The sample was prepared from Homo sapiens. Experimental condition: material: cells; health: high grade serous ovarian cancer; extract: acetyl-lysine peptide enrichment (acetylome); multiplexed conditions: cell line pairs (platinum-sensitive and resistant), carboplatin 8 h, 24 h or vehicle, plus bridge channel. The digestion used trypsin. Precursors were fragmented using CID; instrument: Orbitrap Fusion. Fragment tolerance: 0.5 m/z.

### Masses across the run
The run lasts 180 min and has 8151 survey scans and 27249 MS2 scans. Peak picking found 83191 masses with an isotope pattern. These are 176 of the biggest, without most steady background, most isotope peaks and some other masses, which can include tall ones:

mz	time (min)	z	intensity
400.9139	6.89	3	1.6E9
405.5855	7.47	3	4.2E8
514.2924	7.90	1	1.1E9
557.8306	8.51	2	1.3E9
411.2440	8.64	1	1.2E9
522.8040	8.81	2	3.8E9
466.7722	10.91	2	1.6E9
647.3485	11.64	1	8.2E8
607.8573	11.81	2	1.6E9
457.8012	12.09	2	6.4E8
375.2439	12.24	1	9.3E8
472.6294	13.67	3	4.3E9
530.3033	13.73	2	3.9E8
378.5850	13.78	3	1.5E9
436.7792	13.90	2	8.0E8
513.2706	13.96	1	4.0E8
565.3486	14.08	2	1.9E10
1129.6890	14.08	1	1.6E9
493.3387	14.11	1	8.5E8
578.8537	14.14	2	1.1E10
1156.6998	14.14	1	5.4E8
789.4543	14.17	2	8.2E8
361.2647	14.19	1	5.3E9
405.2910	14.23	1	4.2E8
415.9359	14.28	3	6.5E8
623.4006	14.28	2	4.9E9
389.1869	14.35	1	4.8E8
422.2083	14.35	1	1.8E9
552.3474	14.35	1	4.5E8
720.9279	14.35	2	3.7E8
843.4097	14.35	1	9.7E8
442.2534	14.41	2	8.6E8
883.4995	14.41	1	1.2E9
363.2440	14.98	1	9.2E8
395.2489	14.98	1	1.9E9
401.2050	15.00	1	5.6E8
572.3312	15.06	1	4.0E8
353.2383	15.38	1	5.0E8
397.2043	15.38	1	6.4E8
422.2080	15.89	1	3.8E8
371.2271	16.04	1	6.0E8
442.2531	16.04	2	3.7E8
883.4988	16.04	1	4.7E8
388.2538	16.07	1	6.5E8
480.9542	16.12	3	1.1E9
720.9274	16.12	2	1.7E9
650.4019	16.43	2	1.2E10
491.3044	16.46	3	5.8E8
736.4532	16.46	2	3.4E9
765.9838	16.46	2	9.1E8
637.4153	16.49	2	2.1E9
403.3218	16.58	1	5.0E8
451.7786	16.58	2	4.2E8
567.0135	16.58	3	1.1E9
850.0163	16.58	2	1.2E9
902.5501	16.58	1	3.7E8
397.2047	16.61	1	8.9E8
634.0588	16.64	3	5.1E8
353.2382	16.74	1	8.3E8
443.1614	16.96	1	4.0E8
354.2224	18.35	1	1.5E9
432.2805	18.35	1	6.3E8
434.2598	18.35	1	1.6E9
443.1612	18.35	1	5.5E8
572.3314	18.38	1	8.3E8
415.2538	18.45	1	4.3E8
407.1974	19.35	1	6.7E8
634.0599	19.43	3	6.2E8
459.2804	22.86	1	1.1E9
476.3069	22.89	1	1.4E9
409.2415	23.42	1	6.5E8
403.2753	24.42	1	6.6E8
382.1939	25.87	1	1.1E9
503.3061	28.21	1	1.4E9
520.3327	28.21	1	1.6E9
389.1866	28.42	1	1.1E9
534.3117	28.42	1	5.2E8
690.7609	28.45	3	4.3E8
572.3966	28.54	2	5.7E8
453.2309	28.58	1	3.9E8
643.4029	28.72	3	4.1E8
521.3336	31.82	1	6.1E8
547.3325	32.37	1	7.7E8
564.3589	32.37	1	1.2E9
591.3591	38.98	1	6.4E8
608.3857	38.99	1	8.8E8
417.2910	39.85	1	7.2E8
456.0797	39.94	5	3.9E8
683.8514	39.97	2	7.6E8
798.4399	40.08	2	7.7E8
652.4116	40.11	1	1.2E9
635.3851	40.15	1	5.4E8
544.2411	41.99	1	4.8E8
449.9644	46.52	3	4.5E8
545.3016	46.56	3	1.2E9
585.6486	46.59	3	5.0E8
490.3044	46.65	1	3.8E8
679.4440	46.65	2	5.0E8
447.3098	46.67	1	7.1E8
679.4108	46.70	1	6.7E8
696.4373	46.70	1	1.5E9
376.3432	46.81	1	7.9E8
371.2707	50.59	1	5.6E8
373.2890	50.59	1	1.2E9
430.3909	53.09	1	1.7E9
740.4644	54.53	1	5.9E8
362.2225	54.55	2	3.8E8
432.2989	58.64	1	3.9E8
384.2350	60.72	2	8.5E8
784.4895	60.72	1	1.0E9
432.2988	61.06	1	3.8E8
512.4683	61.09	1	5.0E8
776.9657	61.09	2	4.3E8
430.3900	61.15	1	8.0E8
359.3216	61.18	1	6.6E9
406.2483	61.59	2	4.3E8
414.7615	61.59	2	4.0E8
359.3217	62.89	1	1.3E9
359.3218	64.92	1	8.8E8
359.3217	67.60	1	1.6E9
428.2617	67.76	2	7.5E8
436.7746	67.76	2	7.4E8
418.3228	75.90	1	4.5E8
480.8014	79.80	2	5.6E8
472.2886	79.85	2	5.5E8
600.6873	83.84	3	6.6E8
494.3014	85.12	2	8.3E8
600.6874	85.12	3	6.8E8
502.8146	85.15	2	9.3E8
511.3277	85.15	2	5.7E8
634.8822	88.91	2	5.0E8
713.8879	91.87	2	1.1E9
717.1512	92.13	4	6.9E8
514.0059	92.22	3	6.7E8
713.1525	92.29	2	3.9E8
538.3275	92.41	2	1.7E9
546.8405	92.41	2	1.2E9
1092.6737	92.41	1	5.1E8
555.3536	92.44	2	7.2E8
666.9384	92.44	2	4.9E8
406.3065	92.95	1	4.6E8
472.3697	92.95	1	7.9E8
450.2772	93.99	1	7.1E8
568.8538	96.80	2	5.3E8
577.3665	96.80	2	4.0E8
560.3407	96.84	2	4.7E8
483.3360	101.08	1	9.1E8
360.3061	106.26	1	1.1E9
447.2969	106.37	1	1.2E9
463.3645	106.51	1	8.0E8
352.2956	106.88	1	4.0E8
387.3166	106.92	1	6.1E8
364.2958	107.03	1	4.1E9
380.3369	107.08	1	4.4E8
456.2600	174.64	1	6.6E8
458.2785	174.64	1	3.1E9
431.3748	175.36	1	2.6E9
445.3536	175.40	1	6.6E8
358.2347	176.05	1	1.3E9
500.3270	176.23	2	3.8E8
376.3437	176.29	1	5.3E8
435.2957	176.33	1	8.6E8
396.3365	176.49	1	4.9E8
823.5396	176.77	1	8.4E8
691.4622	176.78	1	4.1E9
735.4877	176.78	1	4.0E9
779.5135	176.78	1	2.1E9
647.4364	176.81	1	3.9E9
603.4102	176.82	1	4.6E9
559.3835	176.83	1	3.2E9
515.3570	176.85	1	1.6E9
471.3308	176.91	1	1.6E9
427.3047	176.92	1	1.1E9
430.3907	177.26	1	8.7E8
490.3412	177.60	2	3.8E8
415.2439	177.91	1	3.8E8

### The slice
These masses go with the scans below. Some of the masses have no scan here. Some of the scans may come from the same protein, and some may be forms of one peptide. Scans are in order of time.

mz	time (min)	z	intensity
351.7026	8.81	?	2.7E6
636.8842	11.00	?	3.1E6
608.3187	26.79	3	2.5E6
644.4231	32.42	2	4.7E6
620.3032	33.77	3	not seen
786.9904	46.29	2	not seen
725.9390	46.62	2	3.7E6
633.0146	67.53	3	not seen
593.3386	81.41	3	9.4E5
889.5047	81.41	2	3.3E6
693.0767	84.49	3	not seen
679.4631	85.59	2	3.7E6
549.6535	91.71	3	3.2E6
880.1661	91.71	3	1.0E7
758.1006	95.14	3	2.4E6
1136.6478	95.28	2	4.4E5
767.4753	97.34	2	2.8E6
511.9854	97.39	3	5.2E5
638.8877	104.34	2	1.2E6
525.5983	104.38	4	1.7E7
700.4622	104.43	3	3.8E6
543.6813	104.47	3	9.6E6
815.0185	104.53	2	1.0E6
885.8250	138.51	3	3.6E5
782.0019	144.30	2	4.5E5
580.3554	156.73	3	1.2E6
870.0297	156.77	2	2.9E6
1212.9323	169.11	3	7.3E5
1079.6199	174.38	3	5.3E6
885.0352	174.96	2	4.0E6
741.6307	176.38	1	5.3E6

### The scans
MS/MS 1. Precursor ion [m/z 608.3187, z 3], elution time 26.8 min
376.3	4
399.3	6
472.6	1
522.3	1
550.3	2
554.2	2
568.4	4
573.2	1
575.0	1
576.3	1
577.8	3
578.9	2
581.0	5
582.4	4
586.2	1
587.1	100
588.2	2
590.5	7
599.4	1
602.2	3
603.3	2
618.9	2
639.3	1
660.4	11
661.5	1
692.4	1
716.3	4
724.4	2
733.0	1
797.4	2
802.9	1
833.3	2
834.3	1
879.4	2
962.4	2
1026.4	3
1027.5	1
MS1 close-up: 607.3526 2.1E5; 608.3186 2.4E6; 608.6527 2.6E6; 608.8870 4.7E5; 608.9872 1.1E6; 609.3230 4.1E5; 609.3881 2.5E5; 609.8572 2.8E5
Best hit: [+229.1629]-ELDEYM[+15.9949]HGGK[+42.0106]K[+229.1629]
How sure: 0.99
Protein: Phosphorylated adapter RNA export protein (PHAX, Q9H814)
What each peak is: 376.3: y1, 399.3: y5^2+, 554.2: y7^2+, 582.4: b7^2+, 660.4: y4, 661.5: y4 iso1, 716.3: b4, 797.4: y5, 879.4: b5, 1026.4: b6, 1027.5: b6 iso1

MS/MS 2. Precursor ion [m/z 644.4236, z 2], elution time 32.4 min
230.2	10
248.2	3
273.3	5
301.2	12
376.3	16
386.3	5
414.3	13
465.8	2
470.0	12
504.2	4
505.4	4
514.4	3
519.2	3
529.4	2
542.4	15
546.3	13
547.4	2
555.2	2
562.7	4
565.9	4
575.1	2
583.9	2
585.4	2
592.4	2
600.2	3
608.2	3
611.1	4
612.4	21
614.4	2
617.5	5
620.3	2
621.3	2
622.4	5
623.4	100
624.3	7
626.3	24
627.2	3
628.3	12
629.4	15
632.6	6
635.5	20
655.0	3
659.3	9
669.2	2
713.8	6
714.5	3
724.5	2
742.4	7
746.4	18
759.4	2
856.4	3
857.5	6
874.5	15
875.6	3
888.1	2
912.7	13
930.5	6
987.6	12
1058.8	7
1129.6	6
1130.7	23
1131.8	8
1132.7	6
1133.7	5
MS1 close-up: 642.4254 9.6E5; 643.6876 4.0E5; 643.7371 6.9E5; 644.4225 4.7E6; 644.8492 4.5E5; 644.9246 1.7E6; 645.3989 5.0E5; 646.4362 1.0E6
Best hit: [+229.1629]-AIQSLK[+42.0106]K[+229.1629]
How sure: 0.99
Protein: ATP synthase F(0) complex subunit g, mitochondrial (ATP5MG, O75964) (or a close relative)
What each peak is: 273.3: a1, 301.2: b1, 376.3: y1, 386.3: a2, 414.3: b2, 514.4: a3, 529.4: y2-NH3, 542.4: b3, 546.3: y2, 547.4: y2 iso1, 612.4: b4-NH3, 629.4: b4, 635.5: p-H2O^2+, 659.3: y3, 724.5: b5-H2O, 742.4: b5, 746.4: y4, 857.5: y5-NH3, 874.5: y5, 875.6: y5 iso1, 912.7: b6, 987.6: y6

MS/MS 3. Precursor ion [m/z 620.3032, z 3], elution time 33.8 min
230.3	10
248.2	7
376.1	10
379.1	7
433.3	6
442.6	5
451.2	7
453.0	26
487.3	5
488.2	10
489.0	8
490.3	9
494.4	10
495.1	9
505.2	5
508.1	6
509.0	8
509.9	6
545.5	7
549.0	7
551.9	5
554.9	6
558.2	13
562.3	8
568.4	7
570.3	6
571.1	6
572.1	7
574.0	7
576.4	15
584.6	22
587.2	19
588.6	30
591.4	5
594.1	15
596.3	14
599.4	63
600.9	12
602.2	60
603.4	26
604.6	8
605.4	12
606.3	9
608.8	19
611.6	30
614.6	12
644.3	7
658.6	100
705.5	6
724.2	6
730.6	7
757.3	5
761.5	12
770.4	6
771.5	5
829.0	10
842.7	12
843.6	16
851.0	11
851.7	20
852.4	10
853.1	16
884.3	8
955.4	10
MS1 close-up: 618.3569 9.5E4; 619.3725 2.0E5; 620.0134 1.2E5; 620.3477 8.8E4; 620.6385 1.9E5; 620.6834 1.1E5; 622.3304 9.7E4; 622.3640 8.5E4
Best hit: [+229.1629]-HGK[+42.0106]YM[+15.9949]AC[+57.0215]C[+57.0215]LLYR
How sure: 0.90
Protein: Tubulin alpha-1B chain (TUBA1B, P68363) (or a close relative)
What each peak is: 433.3: y3-H2O, 451.2: y3, 453.0: b5^2+, 488.2: b6^2+, 551.9: y8^2+, 568.4: b7^2+, 576.4: b3-H2O, 614.6: p-H2O^3+, 724.2: y5, 761.5: b10^2+, 884.3: y6, 955.4: y7

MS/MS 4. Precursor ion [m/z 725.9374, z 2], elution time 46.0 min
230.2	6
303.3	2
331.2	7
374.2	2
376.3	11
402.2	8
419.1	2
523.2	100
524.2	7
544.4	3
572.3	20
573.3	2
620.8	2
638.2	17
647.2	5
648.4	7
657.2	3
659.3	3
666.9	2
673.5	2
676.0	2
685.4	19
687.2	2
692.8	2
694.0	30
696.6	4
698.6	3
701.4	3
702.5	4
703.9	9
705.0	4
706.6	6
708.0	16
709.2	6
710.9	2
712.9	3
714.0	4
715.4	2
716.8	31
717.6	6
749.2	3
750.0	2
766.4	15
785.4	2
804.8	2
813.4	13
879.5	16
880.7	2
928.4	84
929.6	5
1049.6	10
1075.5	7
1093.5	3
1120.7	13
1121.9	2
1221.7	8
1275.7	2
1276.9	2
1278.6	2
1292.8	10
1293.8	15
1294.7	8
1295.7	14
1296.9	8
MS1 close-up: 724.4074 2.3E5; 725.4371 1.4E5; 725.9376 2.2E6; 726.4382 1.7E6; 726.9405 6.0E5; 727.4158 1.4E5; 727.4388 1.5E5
Best hit: [+229.1629]-TAK[+42.0106]LQDFK[+229.1629]
How sure: 0.99
Protein: Serine hydroxymethyltransferase, mitochondrial (SHMT2, P34897)
What each peak is: 303.3: a1, 331.2: b1, 374.2: a2, 376.3: y1, 402.2: b2, 523.2: y2, 524.2: y2 iso1, 544.4: a3, 572.3: b3, 573.3: b3 iso1, 638.2: y3, 685.4: b4, 716.8: p-H2O^2+, 766.4: y4, 785.4: a5, 813.4: b5, 879.5: y5, 880.7: y5 iso1, 928.4: b6, 929.6: b6 iso1, 1049.6: y6, 1075.5: b7, 1120.7: y7

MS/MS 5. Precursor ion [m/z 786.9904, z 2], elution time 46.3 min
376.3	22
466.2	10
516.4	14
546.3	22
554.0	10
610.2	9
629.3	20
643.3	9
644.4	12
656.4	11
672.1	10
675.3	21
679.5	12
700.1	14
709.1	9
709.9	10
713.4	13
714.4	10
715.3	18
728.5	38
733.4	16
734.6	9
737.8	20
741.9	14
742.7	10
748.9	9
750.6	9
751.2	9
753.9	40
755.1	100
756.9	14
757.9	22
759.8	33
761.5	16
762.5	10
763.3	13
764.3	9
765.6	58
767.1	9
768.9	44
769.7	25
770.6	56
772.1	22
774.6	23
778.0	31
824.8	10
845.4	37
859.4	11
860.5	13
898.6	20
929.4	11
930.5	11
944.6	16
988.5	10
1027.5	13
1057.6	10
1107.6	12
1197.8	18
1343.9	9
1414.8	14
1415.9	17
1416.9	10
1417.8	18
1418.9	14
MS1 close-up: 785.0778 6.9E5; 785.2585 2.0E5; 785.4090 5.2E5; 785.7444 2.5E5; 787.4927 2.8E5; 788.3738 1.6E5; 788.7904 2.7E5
Best hit: [+229.1629]-ASQLVGIEK[+42.0106]K[+229.1629]
How sure: 0.99
Protein: Ubiquitin-conjugating enzyme E2 T (UBE2T, Q9NPD8)
What each peak is: 376.3: y1, 516.4: b3, 546.3: y2, 629.3: b4, 675.3: y3, 728.5: b5, 770.6: y4-H2O, 778.0: p-H2O^2+, 845.4: y5, 898.6: b7, 944.6: y6, 1027.5: b8, 1057.6: y7, 1197.8: b9

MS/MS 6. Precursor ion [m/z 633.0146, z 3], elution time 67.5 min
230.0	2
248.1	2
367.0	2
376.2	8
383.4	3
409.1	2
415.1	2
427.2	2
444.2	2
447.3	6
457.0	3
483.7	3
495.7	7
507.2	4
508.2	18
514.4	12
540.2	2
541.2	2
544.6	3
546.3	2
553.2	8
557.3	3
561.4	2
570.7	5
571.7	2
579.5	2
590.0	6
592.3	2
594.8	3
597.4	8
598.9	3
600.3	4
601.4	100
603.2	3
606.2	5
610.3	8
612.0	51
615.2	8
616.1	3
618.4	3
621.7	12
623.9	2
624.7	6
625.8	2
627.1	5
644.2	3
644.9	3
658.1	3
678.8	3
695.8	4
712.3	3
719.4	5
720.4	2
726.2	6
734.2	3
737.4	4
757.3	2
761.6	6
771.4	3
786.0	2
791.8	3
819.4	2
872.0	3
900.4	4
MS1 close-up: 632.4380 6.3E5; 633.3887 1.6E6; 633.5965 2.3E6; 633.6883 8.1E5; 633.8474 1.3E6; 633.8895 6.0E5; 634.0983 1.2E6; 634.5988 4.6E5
Best hit: [+229.1629]-LDHK[+42.0106]FDLM[+15.9949]YAK[+229.1629]
How sure: 0.90
Protein: Tubulin alpha-1B chain (TUBA1B, P68363) (or a close relative)
What each peak is: 376.2: y1, 447.3: y2, 508.2: b10^3+, 514.4: b6^2+, 610.3: y3, 757.3: y4

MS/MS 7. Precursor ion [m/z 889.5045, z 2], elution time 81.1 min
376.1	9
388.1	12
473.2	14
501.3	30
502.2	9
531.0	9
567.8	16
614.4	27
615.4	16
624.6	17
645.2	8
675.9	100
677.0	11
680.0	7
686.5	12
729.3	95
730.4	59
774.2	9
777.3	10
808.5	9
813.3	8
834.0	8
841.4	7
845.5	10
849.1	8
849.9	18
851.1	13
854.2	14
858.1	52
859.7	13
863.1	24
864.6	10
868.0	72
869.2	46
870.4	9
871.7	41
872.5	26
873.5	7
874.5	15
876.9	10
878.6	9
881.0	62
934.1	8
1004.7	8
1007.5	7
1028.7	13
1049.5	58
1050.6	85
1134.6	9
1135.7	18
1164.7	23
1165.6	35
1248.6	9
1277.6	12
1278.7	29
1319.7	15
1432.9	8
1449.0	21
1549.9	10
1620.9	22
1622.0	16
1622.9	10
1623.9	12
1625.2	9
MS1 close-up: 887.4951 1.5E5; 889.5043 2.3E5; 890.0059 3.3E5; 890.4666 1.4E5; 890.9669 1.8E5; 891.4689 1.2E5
Best hit: [+229.1629]-TGLIDYNQLALTAR
How sure: 0.90
Protein: Serine hydroxymethyltransferase, mitochondrial (SHMT2, P34897)
What each peak is: 388.1: b2, 473.2: a3, 501.3: b3, 502.2: b3 iso1, 614.4: b4, 729.3: b5, 730.4: b5 iso1, 874.5: b6-H2O, 1049.5: y9, 1134.6: b8, 1164.7: y10, 1277.6: y11

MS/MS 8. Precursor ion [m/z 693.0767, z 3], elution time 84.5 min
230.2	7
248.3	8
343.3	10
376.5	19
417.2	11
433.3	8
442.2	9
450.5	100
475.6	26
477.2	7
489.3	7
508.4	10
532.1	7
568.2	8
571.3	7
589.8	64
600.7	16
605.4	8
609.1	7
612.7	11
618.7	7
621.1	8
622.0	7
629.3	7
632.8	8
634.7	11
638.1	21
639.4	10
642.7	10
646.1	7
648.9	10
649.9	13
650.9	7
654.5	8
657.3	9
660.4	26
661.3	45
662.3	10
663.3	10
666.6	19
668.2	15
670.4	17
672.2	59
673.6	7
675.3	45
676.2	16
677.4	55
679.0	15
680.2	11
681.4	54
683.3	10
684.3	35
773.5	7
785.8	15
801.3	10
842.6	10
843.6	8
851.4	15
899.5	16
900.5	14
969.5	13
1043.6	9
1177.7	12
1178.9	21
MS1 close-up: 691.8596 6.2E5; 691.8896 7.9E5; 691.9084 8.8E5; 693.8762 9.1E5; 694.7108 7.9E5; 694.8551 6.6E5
Best hit: none found

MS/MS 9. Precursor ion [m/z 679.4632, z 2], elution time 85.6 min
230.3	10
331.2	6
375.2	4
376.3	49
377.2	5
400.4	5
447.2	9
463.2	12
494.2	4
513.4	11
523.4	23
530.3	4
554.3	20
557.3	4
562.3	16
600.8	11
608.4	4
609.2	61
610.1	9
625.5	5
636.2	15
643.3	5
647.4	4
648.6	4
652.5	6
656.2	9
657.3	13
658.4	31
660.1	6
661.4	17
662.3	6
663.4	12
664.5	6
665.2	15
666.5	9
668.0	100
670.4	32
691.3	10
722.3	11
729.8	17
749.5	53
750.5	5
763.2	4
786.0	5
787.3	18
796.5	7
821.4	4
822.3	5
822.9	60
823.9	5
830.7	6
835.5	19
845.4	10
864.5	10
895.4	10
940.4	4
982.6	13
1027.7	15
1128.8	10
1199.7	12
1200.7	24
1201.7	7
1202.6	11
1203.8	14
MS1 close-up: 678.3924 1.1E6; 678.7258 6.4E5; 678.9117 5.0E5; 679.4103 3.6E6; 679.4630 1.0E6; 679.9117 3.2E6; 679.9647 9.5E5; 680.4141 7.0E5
Best hit: [+229.1629]-GLIK[+42.0106]LVSK[+229.1629]
How sure: 0.98
Protein: Small ribosomal subunit protein eS25 (RPS25, P62851)
What each peak is: 376.3: y1, 377.2: y1 iso1, 400.4: b2, 463.2: y2, 513.4: b3, 562.3: y3, 657.3: y4-H2O, 658.4: y4-NH3, 666.5: b4-NH3, 670.4: p-H2O^2+, 796.5: b5, 845.4: y5, 895.4: b6, 982.6: b7

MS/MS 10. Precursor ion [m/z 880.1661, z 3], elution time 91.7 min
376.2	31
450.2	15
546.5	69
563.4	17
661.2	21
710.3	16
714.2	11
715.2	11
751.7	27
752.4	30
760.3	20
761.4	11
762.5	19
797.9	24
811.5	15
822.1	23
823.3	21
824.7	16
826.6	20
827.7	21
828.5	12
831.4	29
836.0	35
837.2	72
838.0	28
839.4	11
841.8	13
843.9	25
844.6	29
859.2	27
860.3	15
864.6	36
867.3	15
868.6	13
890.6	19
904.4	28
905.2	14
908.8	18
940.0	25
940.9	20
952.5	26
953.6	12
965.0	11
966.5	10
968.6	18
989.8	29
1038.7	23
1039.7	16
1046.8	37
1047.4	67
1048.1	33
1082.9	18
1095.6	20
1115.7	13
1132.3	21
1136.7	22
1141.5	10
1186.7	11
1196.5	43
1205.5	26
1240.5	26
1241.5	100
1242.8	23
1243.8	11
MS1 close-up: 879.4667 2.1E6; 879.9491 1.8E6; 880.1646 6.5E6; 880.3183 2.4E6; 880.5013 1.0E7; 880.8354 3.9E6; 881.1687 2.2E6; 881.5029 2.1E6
Best hit: none found

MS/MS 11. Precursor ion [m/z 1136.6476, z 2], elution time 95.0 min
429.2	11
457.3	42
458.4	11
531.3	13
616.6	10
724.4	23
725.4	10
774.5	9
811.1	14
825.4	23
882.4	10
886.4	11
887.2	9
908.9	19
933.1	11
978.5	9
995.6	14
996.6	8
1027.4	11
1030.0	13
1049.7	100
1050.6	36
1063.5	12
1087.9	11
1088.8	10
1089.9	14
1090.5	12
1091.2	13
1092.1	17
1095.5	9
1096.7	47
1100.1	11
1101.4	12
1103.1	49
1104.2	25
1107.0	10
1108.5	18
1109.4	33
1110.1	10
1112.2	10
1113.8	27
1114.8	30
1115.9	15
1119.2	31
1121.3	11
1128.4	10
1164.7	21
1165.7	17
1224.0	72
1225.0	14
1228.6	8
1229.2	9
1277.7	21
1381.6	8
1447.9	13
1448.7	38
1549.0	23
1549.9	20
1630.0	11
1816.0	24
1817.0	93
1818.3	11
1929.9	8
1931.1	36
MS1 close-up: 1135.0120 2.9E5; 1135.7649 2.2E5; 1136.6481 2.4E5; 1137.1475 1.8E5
Against scan 7, the neutral mass is about 494.29 Da heavier. Shared peaks include scan 7's y9, y10 and y11. Shifted by that mass: scan 7's b2 to 882.4 (b6 here), b3 to 995.6 (b7 here), b5 to 1224.0 (b9 here).
Best hit: [+229.1629]-LNPK[+42.0106]TGLIDYNQLALTAR
How sure: 0.99
Protein: Serine hydroxymethyltransferase, mitochondrial (SHMT2, P34897)
What each peak is: 429.2: a2, 457.3: b2, 458.4: b2 iso1, 531.3: y5, 724.4: b4, 725.4: b4 iso1, 825.4: b5, 882.4: b6, 886.4: y8, 978.5: b7-NH3, 995.6: b7, 996.6: b7 iso1, 1049.7: y9, 1050.6: y9 iso1, 1090.5: b8-H2O, 1164.7: y10, 1165.7: y10 iso1, 1224.0: b9, 1225.0: b9 iso1, 1277.7: y11, 1447.9: y13, 1549.0: y14, 1549.9: y14 iso1, 1816.0: y16, 1929.9: y17

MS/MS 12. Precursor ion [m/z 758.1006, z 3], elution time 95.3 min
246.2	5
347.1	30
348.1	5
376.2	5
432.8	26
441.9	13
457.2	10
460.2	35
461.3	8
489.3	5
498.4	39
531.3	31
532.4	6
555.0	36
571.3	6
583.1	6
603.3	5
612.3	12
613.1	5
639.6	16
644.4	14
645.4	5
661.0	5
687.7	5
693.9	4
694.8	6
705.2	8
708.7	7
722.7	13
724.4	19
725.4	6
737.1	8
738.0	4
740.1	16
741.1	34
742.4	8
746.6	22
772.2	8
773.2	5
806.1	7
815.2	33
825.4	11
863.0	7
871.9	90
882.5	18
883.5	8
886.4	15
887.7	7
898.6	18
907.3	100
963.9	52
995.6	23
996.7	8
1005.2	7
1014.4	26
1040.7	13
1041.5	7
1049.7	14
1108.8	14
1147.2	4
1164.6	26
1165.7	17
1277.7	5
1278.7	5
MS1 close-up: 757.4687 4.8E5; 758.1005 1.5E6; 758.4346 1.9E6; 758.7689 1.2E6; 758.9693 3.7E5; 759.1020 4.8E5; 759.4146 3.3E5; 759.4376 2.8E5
The same neutral mass as scan 11, in a different charge state and at about the same time. Shared peaks include that scan's b2, b5, b6, b7, y5, y8, y10 and y11.
Best hit: [+229.1629]-LNPK[+42.0106]TGLIDYNQLALTAR
How sure: 0.99
Protein: Serine hydroxymethyltransferase, mitochondrial (SHMT2, P34897)
What each peak is: 246.2: y2, 347.1: y3, 441.9: b6^2+, 457.2: b2, 460.2: y4, 461.3: y4 iso1, 498.4: b7^2+, 531.3: y5, 532.4: y5 iso1, 555.0: b8^2+, 583.1: y10^2+, 612.3: b9^2+, 639.6: y11^2+, 644.4: y6, 645.4: y6 iso1, 693.9: b10^2+, 724.4: b4 or y13^2+, 742.4: b11-NH3^2+ or b11-H2O^2+, 815.2: b12^2+, 825.4: b5, 871.9: b13^2+, 882.5: b6, 883.5: b6 iso1, 886.4: y8, 907.3: b14^2+, 963.9: b15^2+, 995.6: b7, 996.7: b7 iso1, 1005.2: b16-H2O^2+, 1014.4: b16^2+, 1040.7: b17-H2O^2+, 1049.7: b17^2+ or y9, 1108.8: b8, 1164.6: y10, 1165.7: y10 iso1, 1277.7: y11

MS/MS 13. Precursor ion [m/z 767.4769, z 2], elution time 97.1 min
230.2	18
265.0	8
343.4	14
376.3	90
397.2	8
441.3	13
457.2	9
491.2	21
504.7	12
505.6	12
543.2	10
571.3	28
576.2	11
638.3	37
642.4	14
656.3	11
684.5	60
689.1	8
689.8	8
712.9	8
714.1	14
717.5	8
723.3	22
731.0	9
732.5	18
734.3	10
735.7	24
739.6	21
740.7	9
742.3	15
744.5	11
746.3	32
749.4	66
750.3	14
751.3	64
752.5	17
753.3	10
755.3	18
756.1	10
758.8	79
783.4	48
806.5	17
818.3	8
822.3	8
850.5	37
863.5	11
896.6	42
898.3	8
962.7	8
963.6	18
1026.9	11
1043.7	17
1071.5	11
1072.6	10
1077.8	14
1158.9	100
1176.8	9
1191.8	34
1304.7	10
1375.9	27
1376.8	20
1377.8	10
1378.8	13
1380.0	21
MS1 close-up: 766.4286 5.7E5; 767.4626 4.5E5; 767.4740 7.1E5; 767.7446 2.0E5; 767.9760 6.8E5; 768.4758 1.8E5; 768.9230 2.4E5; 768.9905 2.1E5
Best hit: [+229.1629]-LNNLVLFDK[+229.1629]
How sure: 0.99
Protein: Small ribosomal subunit protein eS25 (RPS25, P62851)
What each peak is: 343.4: b1, 376.3: y1, 457.2: b2, 491.2: y2, 543.2: a3, 571.3: b3, 638.3: y3, 684.5: b4, 751.3: y4, 752.5: y4 iso1, 758.8: p-H2O^2+, 783.4: b5, 850.5: y5, 896.6: b6, 963.6: y6, 1043.7: b7, 1077.8: y7, 1158.9: b8, 1191.8: y8

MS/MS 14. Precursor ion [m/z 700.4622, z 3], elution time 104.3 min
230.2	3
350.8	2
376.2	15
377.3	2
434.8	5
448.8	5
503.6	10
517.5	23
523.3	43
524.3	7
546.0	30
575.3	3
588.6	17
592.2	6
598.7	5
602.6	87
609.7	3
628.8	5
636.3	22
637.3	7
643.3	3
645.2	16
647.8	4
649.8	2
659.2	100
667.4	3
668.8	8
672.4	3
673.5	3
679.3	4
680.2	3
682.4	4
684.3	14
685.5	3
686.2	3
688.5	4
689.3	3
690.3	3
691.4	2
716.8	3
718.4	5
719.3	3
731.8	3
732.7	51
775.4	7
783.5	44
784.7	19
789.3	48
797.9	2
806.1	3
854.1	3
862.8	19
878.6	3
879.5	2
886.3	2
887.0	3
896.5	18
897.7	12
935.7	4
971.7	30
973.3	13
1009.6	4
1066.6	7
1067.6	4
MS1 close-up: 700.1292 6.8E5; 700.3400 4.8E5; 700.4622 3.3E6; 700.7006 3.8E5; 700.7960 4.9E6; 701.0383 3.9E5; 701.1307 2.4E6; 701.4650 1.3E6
Best hit: [+229.1629]-LK[+229.1629]PVHGLIFLFK[+229.1629]
How sure: 0.99
Protein: Ubiquitin carboxyl-terminal hydrolase isozyme L5 (UCHL5, Q9Y5K5)
What each peak is: 376.2: y1, 377.3: y1 iso1, 517.5: b5^2+, 523.3: y2, 524.3: y2 iso1, 546.0: b6^2+, 602.6: b7^2+ or y8^2+, 636.3: y3, 637.3: y3 iso1, 659.2: b8^2+, 672.4: a2, 732.7: b9^2+, 783.5: y4, 784.7: y4 iso1, 789.3: b10^2+, 862.8: b11^2+, 896.5: y5, 1009.6: y6, 1066.6: y7, 1067.6: y7 iso1

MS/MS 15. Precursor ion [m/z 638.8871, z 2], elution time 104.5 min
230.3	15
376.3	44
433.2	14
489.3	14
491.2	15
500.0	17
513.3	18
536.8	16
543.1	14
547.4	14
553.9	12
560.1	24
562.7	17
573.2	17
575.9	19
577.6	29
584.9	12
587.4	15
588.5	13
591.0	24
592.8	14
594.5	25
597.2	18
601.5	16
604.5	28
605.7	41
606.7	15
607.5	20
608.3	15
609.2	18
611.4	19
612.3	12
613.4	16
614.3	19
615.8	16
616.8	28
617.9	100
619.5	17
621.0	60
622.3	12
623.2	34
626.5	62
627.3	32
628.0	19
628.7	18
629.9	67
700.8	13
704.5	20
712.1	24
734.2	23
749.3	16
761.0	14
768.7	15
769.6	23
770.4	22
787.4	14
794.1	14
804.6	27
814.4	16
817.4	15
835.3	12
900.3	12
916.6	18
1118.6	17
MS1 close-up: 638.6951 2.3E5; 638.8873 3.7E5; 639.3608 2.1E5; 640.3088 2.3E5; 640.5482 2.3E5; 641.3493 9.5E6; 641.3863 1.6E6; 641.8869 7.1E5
Best hit: [+229.1629]-MVLLTMIAR
How sure: 0.90
Protein: Vesicle-trafficking protein SEC22b (SEC22B, O75396)
What each peak is: 573.2: b3 or y5-H2O, 629.9: p-H2O^2+, 704.5: y6, 787.4: b5, 817.4: y7, 916.6: y8

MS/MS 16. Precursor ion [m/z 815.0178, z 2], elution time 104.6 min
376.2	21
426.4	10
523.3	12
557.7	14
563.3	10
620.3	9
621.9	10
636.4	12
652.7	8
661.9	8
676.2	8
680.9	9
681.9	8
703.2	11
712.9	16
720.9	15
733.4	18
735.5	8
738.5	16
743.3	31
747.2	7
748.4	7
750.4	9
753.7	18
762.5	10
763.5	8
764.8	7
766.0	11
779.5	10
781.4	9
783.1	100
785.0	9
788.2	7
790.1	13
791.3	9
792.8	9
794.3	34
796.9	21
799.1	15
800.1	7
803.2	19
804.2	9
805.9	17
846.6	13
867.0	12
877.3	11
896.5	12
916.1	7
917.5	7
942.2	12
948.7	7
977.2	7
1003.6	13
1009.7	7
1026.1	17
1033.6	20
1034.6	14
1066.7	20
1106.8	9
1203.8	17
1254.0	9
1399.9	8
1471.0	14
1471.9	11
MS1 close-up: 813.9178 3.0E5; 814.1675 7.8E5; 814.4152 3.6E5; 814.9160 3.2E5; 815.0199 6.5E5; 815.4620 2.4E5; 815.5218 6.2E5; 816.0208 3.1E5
Compared with scan 14, the neutral mass is about 470.34 Da lighter. Recurring here: scan 14's y1, y2, y3, y5, y6 and y7.
Best hit: [+229.1629]-PVHGLIFLFK[+229.1629]
How sure: 0.99
Protein: Ubiquitin carboxyl-terminal hydrolase isozyme L5 (UCHL5, Q9Y5K5)
What each peak is: 376.2: y1, 426.4: b2, 523.3: y2, 563.3: b3, 620.3: b4, 636.4: y3, 733.4: b5, 805.9: p-H2O^2+, 846.6: b6, 896.5: y5, 1009.7: y6, 1066.7: y7, 1203.8: y8

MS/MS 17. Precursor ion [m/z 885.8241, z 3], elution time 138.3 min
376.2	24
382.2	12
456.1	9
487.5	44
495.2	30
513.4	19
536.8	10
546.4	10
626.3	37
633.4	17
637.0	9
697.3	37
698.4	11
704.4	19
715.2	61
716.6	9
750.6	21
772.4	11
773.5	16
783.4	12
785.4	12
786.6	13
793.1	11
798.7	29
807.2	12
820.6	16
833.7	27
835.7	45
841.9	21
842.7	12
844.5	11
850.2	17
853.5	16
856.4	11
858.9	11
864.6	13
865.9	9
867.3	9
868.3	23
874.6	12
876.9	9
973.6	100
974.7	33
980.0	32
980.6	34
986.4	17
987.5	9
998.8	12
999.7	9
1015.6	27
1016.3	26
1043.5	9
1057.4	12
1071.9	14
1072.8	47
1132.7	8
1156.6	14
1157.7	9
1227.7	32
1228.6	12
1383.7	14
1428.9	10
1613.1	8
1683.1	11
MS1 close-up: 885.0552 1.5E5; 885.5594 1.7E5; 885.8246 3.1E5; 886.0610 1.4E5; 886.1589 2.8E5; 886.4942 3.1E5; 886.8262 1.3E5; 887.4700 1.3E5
Best hit: [+42.0106]-AQASLLAC[+57.0215]EGLAGVSLVPTAASK[+42.0106]K[+229.1629]
How sure: 0.99
Protein: Zinc finger protein 740 (ZNF740, Q8NDX6)
What each peak is: 376.2: y1, 382.2: b4-H2O, 487.5: y7^2+, 536.8: y8^2+, 546.4: y2, 626.3: b6, 633.4: y3, 637.0: y10^2+, 697.3: b7, 698.4: b7 iso1, 704.4: y4, 715.2: y12^2+, 750.6: y13^2+, 783.4: b16-H2O^2+, 807.2: y14^2+, 835.7: y15^2+, 841.9: b17^2+, 973.6: y7, 974.7: y7 iso1, 980.0: y17^2+, 986.4: b9, 987.5: b9 iso1, 1015.6: y18^2+, 1043.5: b10, 1156.6: b11, 1157.7: b11 iso1, 1227.7: b12, 1228.6: b12 iso1, 1383.7: b14, 1428.9: y12, 1613.1: y14, 1683.1: b17

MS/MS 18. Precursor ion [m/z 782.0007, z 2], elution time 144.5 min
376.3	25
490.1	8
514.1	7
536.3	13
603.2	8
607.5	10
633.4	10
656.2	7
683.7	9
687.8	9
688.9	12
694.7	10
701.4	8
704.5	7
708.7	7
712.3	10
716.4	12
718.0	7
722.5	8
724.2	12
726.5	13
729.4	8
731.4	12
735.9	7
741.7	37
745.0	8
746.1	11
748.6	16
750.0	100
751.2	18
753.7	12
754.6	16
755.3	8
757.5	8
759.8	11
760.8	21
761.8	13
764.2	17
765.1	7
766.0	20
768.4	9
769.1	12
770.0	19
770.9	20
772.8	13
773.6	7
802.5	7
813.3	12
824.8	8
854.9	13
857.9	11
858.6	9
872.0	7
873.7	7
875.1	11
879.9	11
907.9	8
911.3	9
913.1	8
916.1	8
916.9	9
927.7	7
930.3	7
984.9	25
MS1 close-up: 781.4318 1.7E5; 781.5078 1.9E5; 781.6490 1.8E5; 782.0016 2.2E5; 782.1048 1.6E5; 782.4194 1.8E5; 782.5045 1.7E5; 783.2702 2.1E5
Best hit: no reliable match

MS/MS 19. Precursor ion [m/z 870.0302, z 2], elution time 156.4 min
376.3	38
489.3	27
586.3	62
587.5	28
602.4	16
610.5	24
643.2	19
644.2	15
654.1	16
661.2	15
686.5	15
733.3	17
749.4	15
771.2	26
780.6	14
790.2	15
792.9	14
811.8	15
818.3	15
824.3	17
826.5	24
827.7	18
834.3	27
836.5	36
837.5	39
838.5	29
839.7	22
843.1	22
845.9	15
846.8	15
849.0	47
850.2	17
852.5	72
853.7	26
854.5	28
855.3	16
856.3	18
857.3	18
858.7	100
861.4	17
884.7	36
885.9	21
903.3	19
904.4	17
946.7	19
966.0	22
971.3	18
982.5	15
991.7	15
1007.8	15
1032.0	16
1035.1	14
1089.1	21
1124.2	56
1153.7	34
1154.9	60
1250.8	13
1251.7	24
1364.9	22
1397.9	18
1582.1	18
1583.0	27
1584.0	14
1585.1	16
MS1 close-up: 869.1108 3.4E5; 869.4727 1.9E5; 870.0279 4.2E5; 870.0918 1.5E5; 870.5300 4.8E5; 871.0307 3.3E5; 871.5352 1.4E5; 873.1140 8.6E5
Best hit: [+229.1629]-LQDFK[+42.0106]SFLLK[+229.1629]
How sure: 0.99
Protein: Serine hydroxymethyltransferase, mitochondrial (SHMT2, P34897)
What each peak is: 376.3: y1, 489.3: y2, 586.3: b3, 587.5: b3 iso1, 602.4: y3, 733.3: b4, 749.4: y4, 836.5: y5, 1153.7: y7, 1250.8: b8 or y8-H2O, 1251.7: y8-NH3

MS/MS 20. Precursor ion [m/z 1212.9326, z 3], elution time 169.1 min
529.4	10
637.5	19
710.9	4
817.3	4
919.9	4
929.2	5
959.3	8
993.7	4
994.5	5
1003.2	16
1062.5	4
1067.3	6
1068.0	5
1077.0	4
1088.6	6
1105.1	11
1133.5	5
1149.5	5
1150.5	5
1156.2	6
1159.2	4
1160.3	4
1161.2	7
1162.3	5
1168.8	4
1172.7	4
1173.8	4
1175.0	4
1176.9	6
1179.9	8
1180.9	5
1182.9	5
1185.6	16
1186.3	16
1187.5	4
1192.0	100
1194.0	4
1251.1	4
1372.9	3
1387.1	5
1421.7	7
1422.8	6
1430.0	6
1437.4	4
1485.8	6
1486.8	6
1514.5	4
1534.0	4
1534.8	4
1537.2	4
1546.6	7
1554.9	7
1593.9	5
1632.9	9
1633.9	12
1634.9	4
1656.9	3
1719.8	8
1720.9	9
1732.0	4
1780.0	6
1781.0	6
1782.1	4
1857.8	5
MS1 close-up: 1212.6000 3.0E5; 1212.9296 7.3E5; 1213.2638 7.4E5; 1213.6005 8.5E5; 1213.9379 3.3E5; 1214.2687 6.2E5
Best hit: [+229.1629]-LADQC[+57.0215]TGLQ[+0.9840]GFLVFHSFGGGTGSGFTSLLM[+15.9949]ER
How sure: 0.75
Other contenders: [+229.1629]-LADQ[+0.9840]C[+57.0215]TGLQGFLVFHSFGGGTGSGFTSLLM[+15.9949]ER (confidence 0.10)
Protein: Tubulin alpha-1B chain (TUBA1B, P68363) (or a close relative)
What each peak is, taking the likeliest candidate: 529.4: b3, 929.2: y18^2+, 959.3: b15^2+, 1003.2: b16^2+, 1088.6: b8, 1105.1: b18^2+, 1421.7: b11, 1422.8: b11 iso1, 1437.4: b26^2+, 1485.8: y15, 1486.8: y15 iso1, 1534.8: b12, 1554.9: y29^2+, 1593.9: b29^2+, 1632.9: y16, 1633.9: b13, 1634.9: b13 iso1, 1719.8: y17, 1720.9: y17 iso1, 1732.0: b31^2+

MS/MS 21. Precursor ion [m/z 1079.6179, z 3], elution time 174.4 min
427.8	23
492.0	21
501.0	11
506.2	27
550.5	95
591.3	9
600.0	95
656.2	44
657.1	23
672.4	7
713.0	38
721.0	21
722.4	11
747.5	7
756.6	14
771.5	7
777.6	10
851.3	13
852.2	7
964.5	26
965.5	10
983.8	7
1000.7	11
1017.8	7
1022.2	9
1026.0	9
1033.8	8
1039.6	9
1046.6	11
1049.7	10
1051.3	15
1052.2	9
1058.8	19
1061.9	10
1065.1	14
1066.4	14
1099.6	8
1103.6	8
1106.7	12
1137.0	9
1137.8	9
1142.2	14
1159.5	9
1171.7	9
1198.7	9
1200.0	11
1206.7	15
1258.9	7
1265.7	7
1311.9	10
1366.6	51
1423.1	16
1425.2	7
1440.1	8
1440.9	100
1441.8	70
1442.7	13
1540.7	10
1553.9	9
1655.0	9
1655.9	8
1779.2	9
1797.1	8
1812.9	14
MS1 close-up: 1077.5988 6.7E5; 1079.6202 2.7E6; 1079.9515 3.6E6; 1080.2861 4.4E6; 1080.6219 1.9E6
Best hit: [+229.1629]-YLPPATQVVLISATLPHEILEMTNK[+229.1629]
How sure: 0.99
Protein: Eukaryotic initiation factor 4A-III (EIF4A3, P38919)
What each peak is: 506.2: b2, 550.5: b8^2+, 591.3: y3, 600.0: b9^2+, 713.0: b11^2+, 721.0: y10^2+, 722.4: y4, 747.5: b12-H2O^2+, 756.6: b12^2+, 771.5: b5, 777.6: y11^2+, 851.3: y5, 852.2: y5 iso1, 964.5: y6, 965.5: y6 iso1, 1000.7: b7, 1099.6: b8, 1137.0: b19^2+, 1198.7: b9, 1206.7: y8, 1311.9: b10, 1366.6: y23^2+, 1423.1: y24^2+, 1440.9: y10, 1441.8: y10 iso1, 1553.9: y11, 1655.0: y12, 1655.9: y12 iso1, 1797.1: b15, 1812.9: y14

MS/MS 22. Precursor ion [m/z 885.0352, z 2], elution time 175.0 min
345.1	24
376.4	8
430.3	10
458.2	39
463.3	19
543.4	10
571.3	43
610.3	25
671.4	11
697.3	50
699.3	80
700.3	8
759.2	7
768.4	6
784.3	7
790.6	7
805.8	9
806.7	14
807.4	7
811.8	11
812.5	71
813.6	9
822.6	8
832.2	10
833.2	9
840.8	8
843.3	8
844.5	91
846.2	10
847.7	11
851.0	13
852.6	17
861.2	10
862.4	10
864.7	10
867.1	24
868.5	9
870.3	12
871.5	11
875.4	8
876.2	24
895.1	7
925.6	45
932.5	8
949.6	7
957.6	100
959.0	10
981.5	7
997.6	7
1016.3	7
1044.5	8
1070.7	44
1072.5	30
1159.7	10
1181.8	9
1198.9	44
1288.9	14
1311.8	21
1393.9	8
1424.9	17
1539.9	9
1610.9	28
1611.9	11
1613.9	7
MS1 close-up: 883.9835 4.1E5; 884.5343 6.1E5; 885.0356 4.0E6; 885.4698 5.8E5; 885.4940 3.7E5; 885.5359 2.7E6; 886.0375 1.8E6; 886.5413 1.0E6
Best hit: [+229.1629]-DLLQIIFSFSK[+229.1629]
How sure: 0.99
Protein: Leucine-rich PPR motif-containing protein, mitochondrial (LRPPRC, P42704)
What each peak is: 345.1: b1, 376.4: y1, 430.3: a2, 458.2: b2, 463.3: y2, 543.4: a3, 571.3: b3, 610.3: y3, 671.4: a4, 697.3: y4, 699.3: b4, 700.3: b4 iso1, 812.5: b5, 813.6: b5 iso1, 844.5: y5, 876.2: p-H2O^2+, 925.6: b6, 957.6: y6, 1070.7: y7, 1072.5: b7, 1159.7: b8, 1198.9: y8, 1288.9: b9-H2O, 1311.8: y9, 1393.9: b10, 1424.9: y10

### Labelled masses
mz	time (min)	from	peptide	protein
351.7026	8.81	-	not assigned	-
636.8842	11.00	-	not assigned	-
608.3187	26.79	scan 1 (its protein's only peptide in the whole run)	[+229.1629]-ELDEYM[+15.9949]HGGK[+42.0106]K[+229.1629]	PHAX (rests on one peptide)
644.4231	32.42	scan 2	[+229.1629]-AIQSLK[+42.0106]K[+229.1629]	ATP5MG (or a close relative)
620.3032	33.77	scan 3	[+229.1629]-HGK[+42.0106]YM[+15.9949]AC[+57.0215]C[+57.0215]LLYR	TUBA1B (or a close relative)
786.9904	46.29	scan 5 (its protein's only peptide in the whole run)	[+229.1629]-ASQLVGIEK[+42.0106]K[+229.1629]	UBE2T (rests on one peptide)
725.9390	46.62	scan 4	[+229.1629]-TAK[+42.0106]LQDFK[+229.1629]	SHMT2
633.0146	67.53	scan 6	[+229.1629]-LDHK[+42.0106]FDLM[+15.9949]YAK[+229.1629]	TUBA1B (or a close relative)
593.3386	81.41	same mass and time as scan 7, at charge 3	[+229.1629]-TGLIDYNQLALTAR	SHMT2
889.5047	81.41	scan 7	[+229.1629]-TGLIDYNQLALTAR	SHMT2
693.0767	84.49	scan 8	not assigned	-
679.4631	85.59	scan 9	[+229.1629]-GLIK[+42.0106]LVSK[+229.1629]	RPS25
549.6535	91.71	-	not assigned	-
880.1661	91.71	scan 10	not assigned	-
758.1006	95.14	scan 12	[+229.1629]-LNPK[+42.0106]TGLIDYNQLALTAR	SHMT2
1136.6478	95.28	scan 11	[+229.1629]-LNPK[+42.0106]TGLIDYNQLALTAR	SHMT2
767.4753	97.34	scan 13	[+229.1629]-LNNLVLFDK[+229.1629]	RPS25
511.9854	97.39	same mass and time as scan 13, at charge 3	[+229.1629]-LNNLVLFDK[+229.1629]	RPS25
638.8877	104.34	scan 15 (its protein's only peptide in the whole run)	[+229.1629]-MVLLTMIAR	SEC22B (rests on one peptide)
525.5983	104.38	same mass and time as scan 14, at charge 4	[+229.1629]-LK[+229.1629]PVHGLIFLFK[+229.1629]	UCHL5
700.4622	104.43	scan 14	[+229.1629]-LK[+229.1629]PVHGLIFLFK[+229.1629]	UCHL5
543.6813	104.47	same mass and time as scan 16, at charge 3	[+229.1629]-PVHGLIFLFK[+229.1629]	UCHL5
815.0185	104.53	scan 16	[+229.1629]-PVHGLIFLFK[+229.1629]	UCHL5
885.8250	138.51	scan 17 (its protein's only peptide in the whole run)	[+42.0106]-AQASLLAC[+57.0215]EGLAGVSLVPTAASK[+42.0106]K[+229.1629]	ZNF740 (rests on one peptide)
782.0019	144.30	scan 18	not assigned	-
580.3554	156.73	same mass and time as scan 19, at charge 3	[+229.1629]-LQDFK[+42.0106]SFLLK[+229.1629]	SHMT2
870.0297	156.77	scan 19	[+229.1629]-LQDFK[+42.0106]SFLLK[+229.1629]	SHMT2
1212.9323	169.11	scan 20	[+229.1629]-LADQC[+57.0215]TGLQ[+0.9840]GFLVFHSFGGGTGSGFTSLLM[+15.9949]ER (site uncertain)	TUBA1B (or a close relative)
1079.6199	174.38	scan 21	[+229.1629]-YLPPATQVVLISATLPHEILEMTNK[+229.1629]	EIF4A3
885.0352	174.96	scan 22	[+229.1629]-DLLQIIFSFSK[+229.1629]	LRPPRC
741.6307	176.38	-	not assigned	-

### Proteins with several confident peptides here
- Scans 3, 6 and 20: 3 peptides of Tubulin alpha-1B chain (TUBA1B, P68363). These scans cover residues 125-156, 309-320 and 391-401 of its 451 residues. Each could also come from a close relative.
- Scans 4, 7, 11, 12 and 19: 4 peptides of Serine hydroxymethyltransferase, mitochondrial (SHMT2, P34897). These scans cover residues 197-214 and 462-474 of its 504 residues.
- Scans 9 and 13: 2 peptides of Small ribosomal subunit protein eS25 (RPS25, P62851). These scans cover residues 44-52 and 95-102 of its 125 residues.
- Scans 14 and 16: 2 peptides of Ubiquitin carboxyl-terminal hydrolase isozyme L5 (UCHL5, Q9Y5K5). These scans cover residues 46-57 of its 329 residues.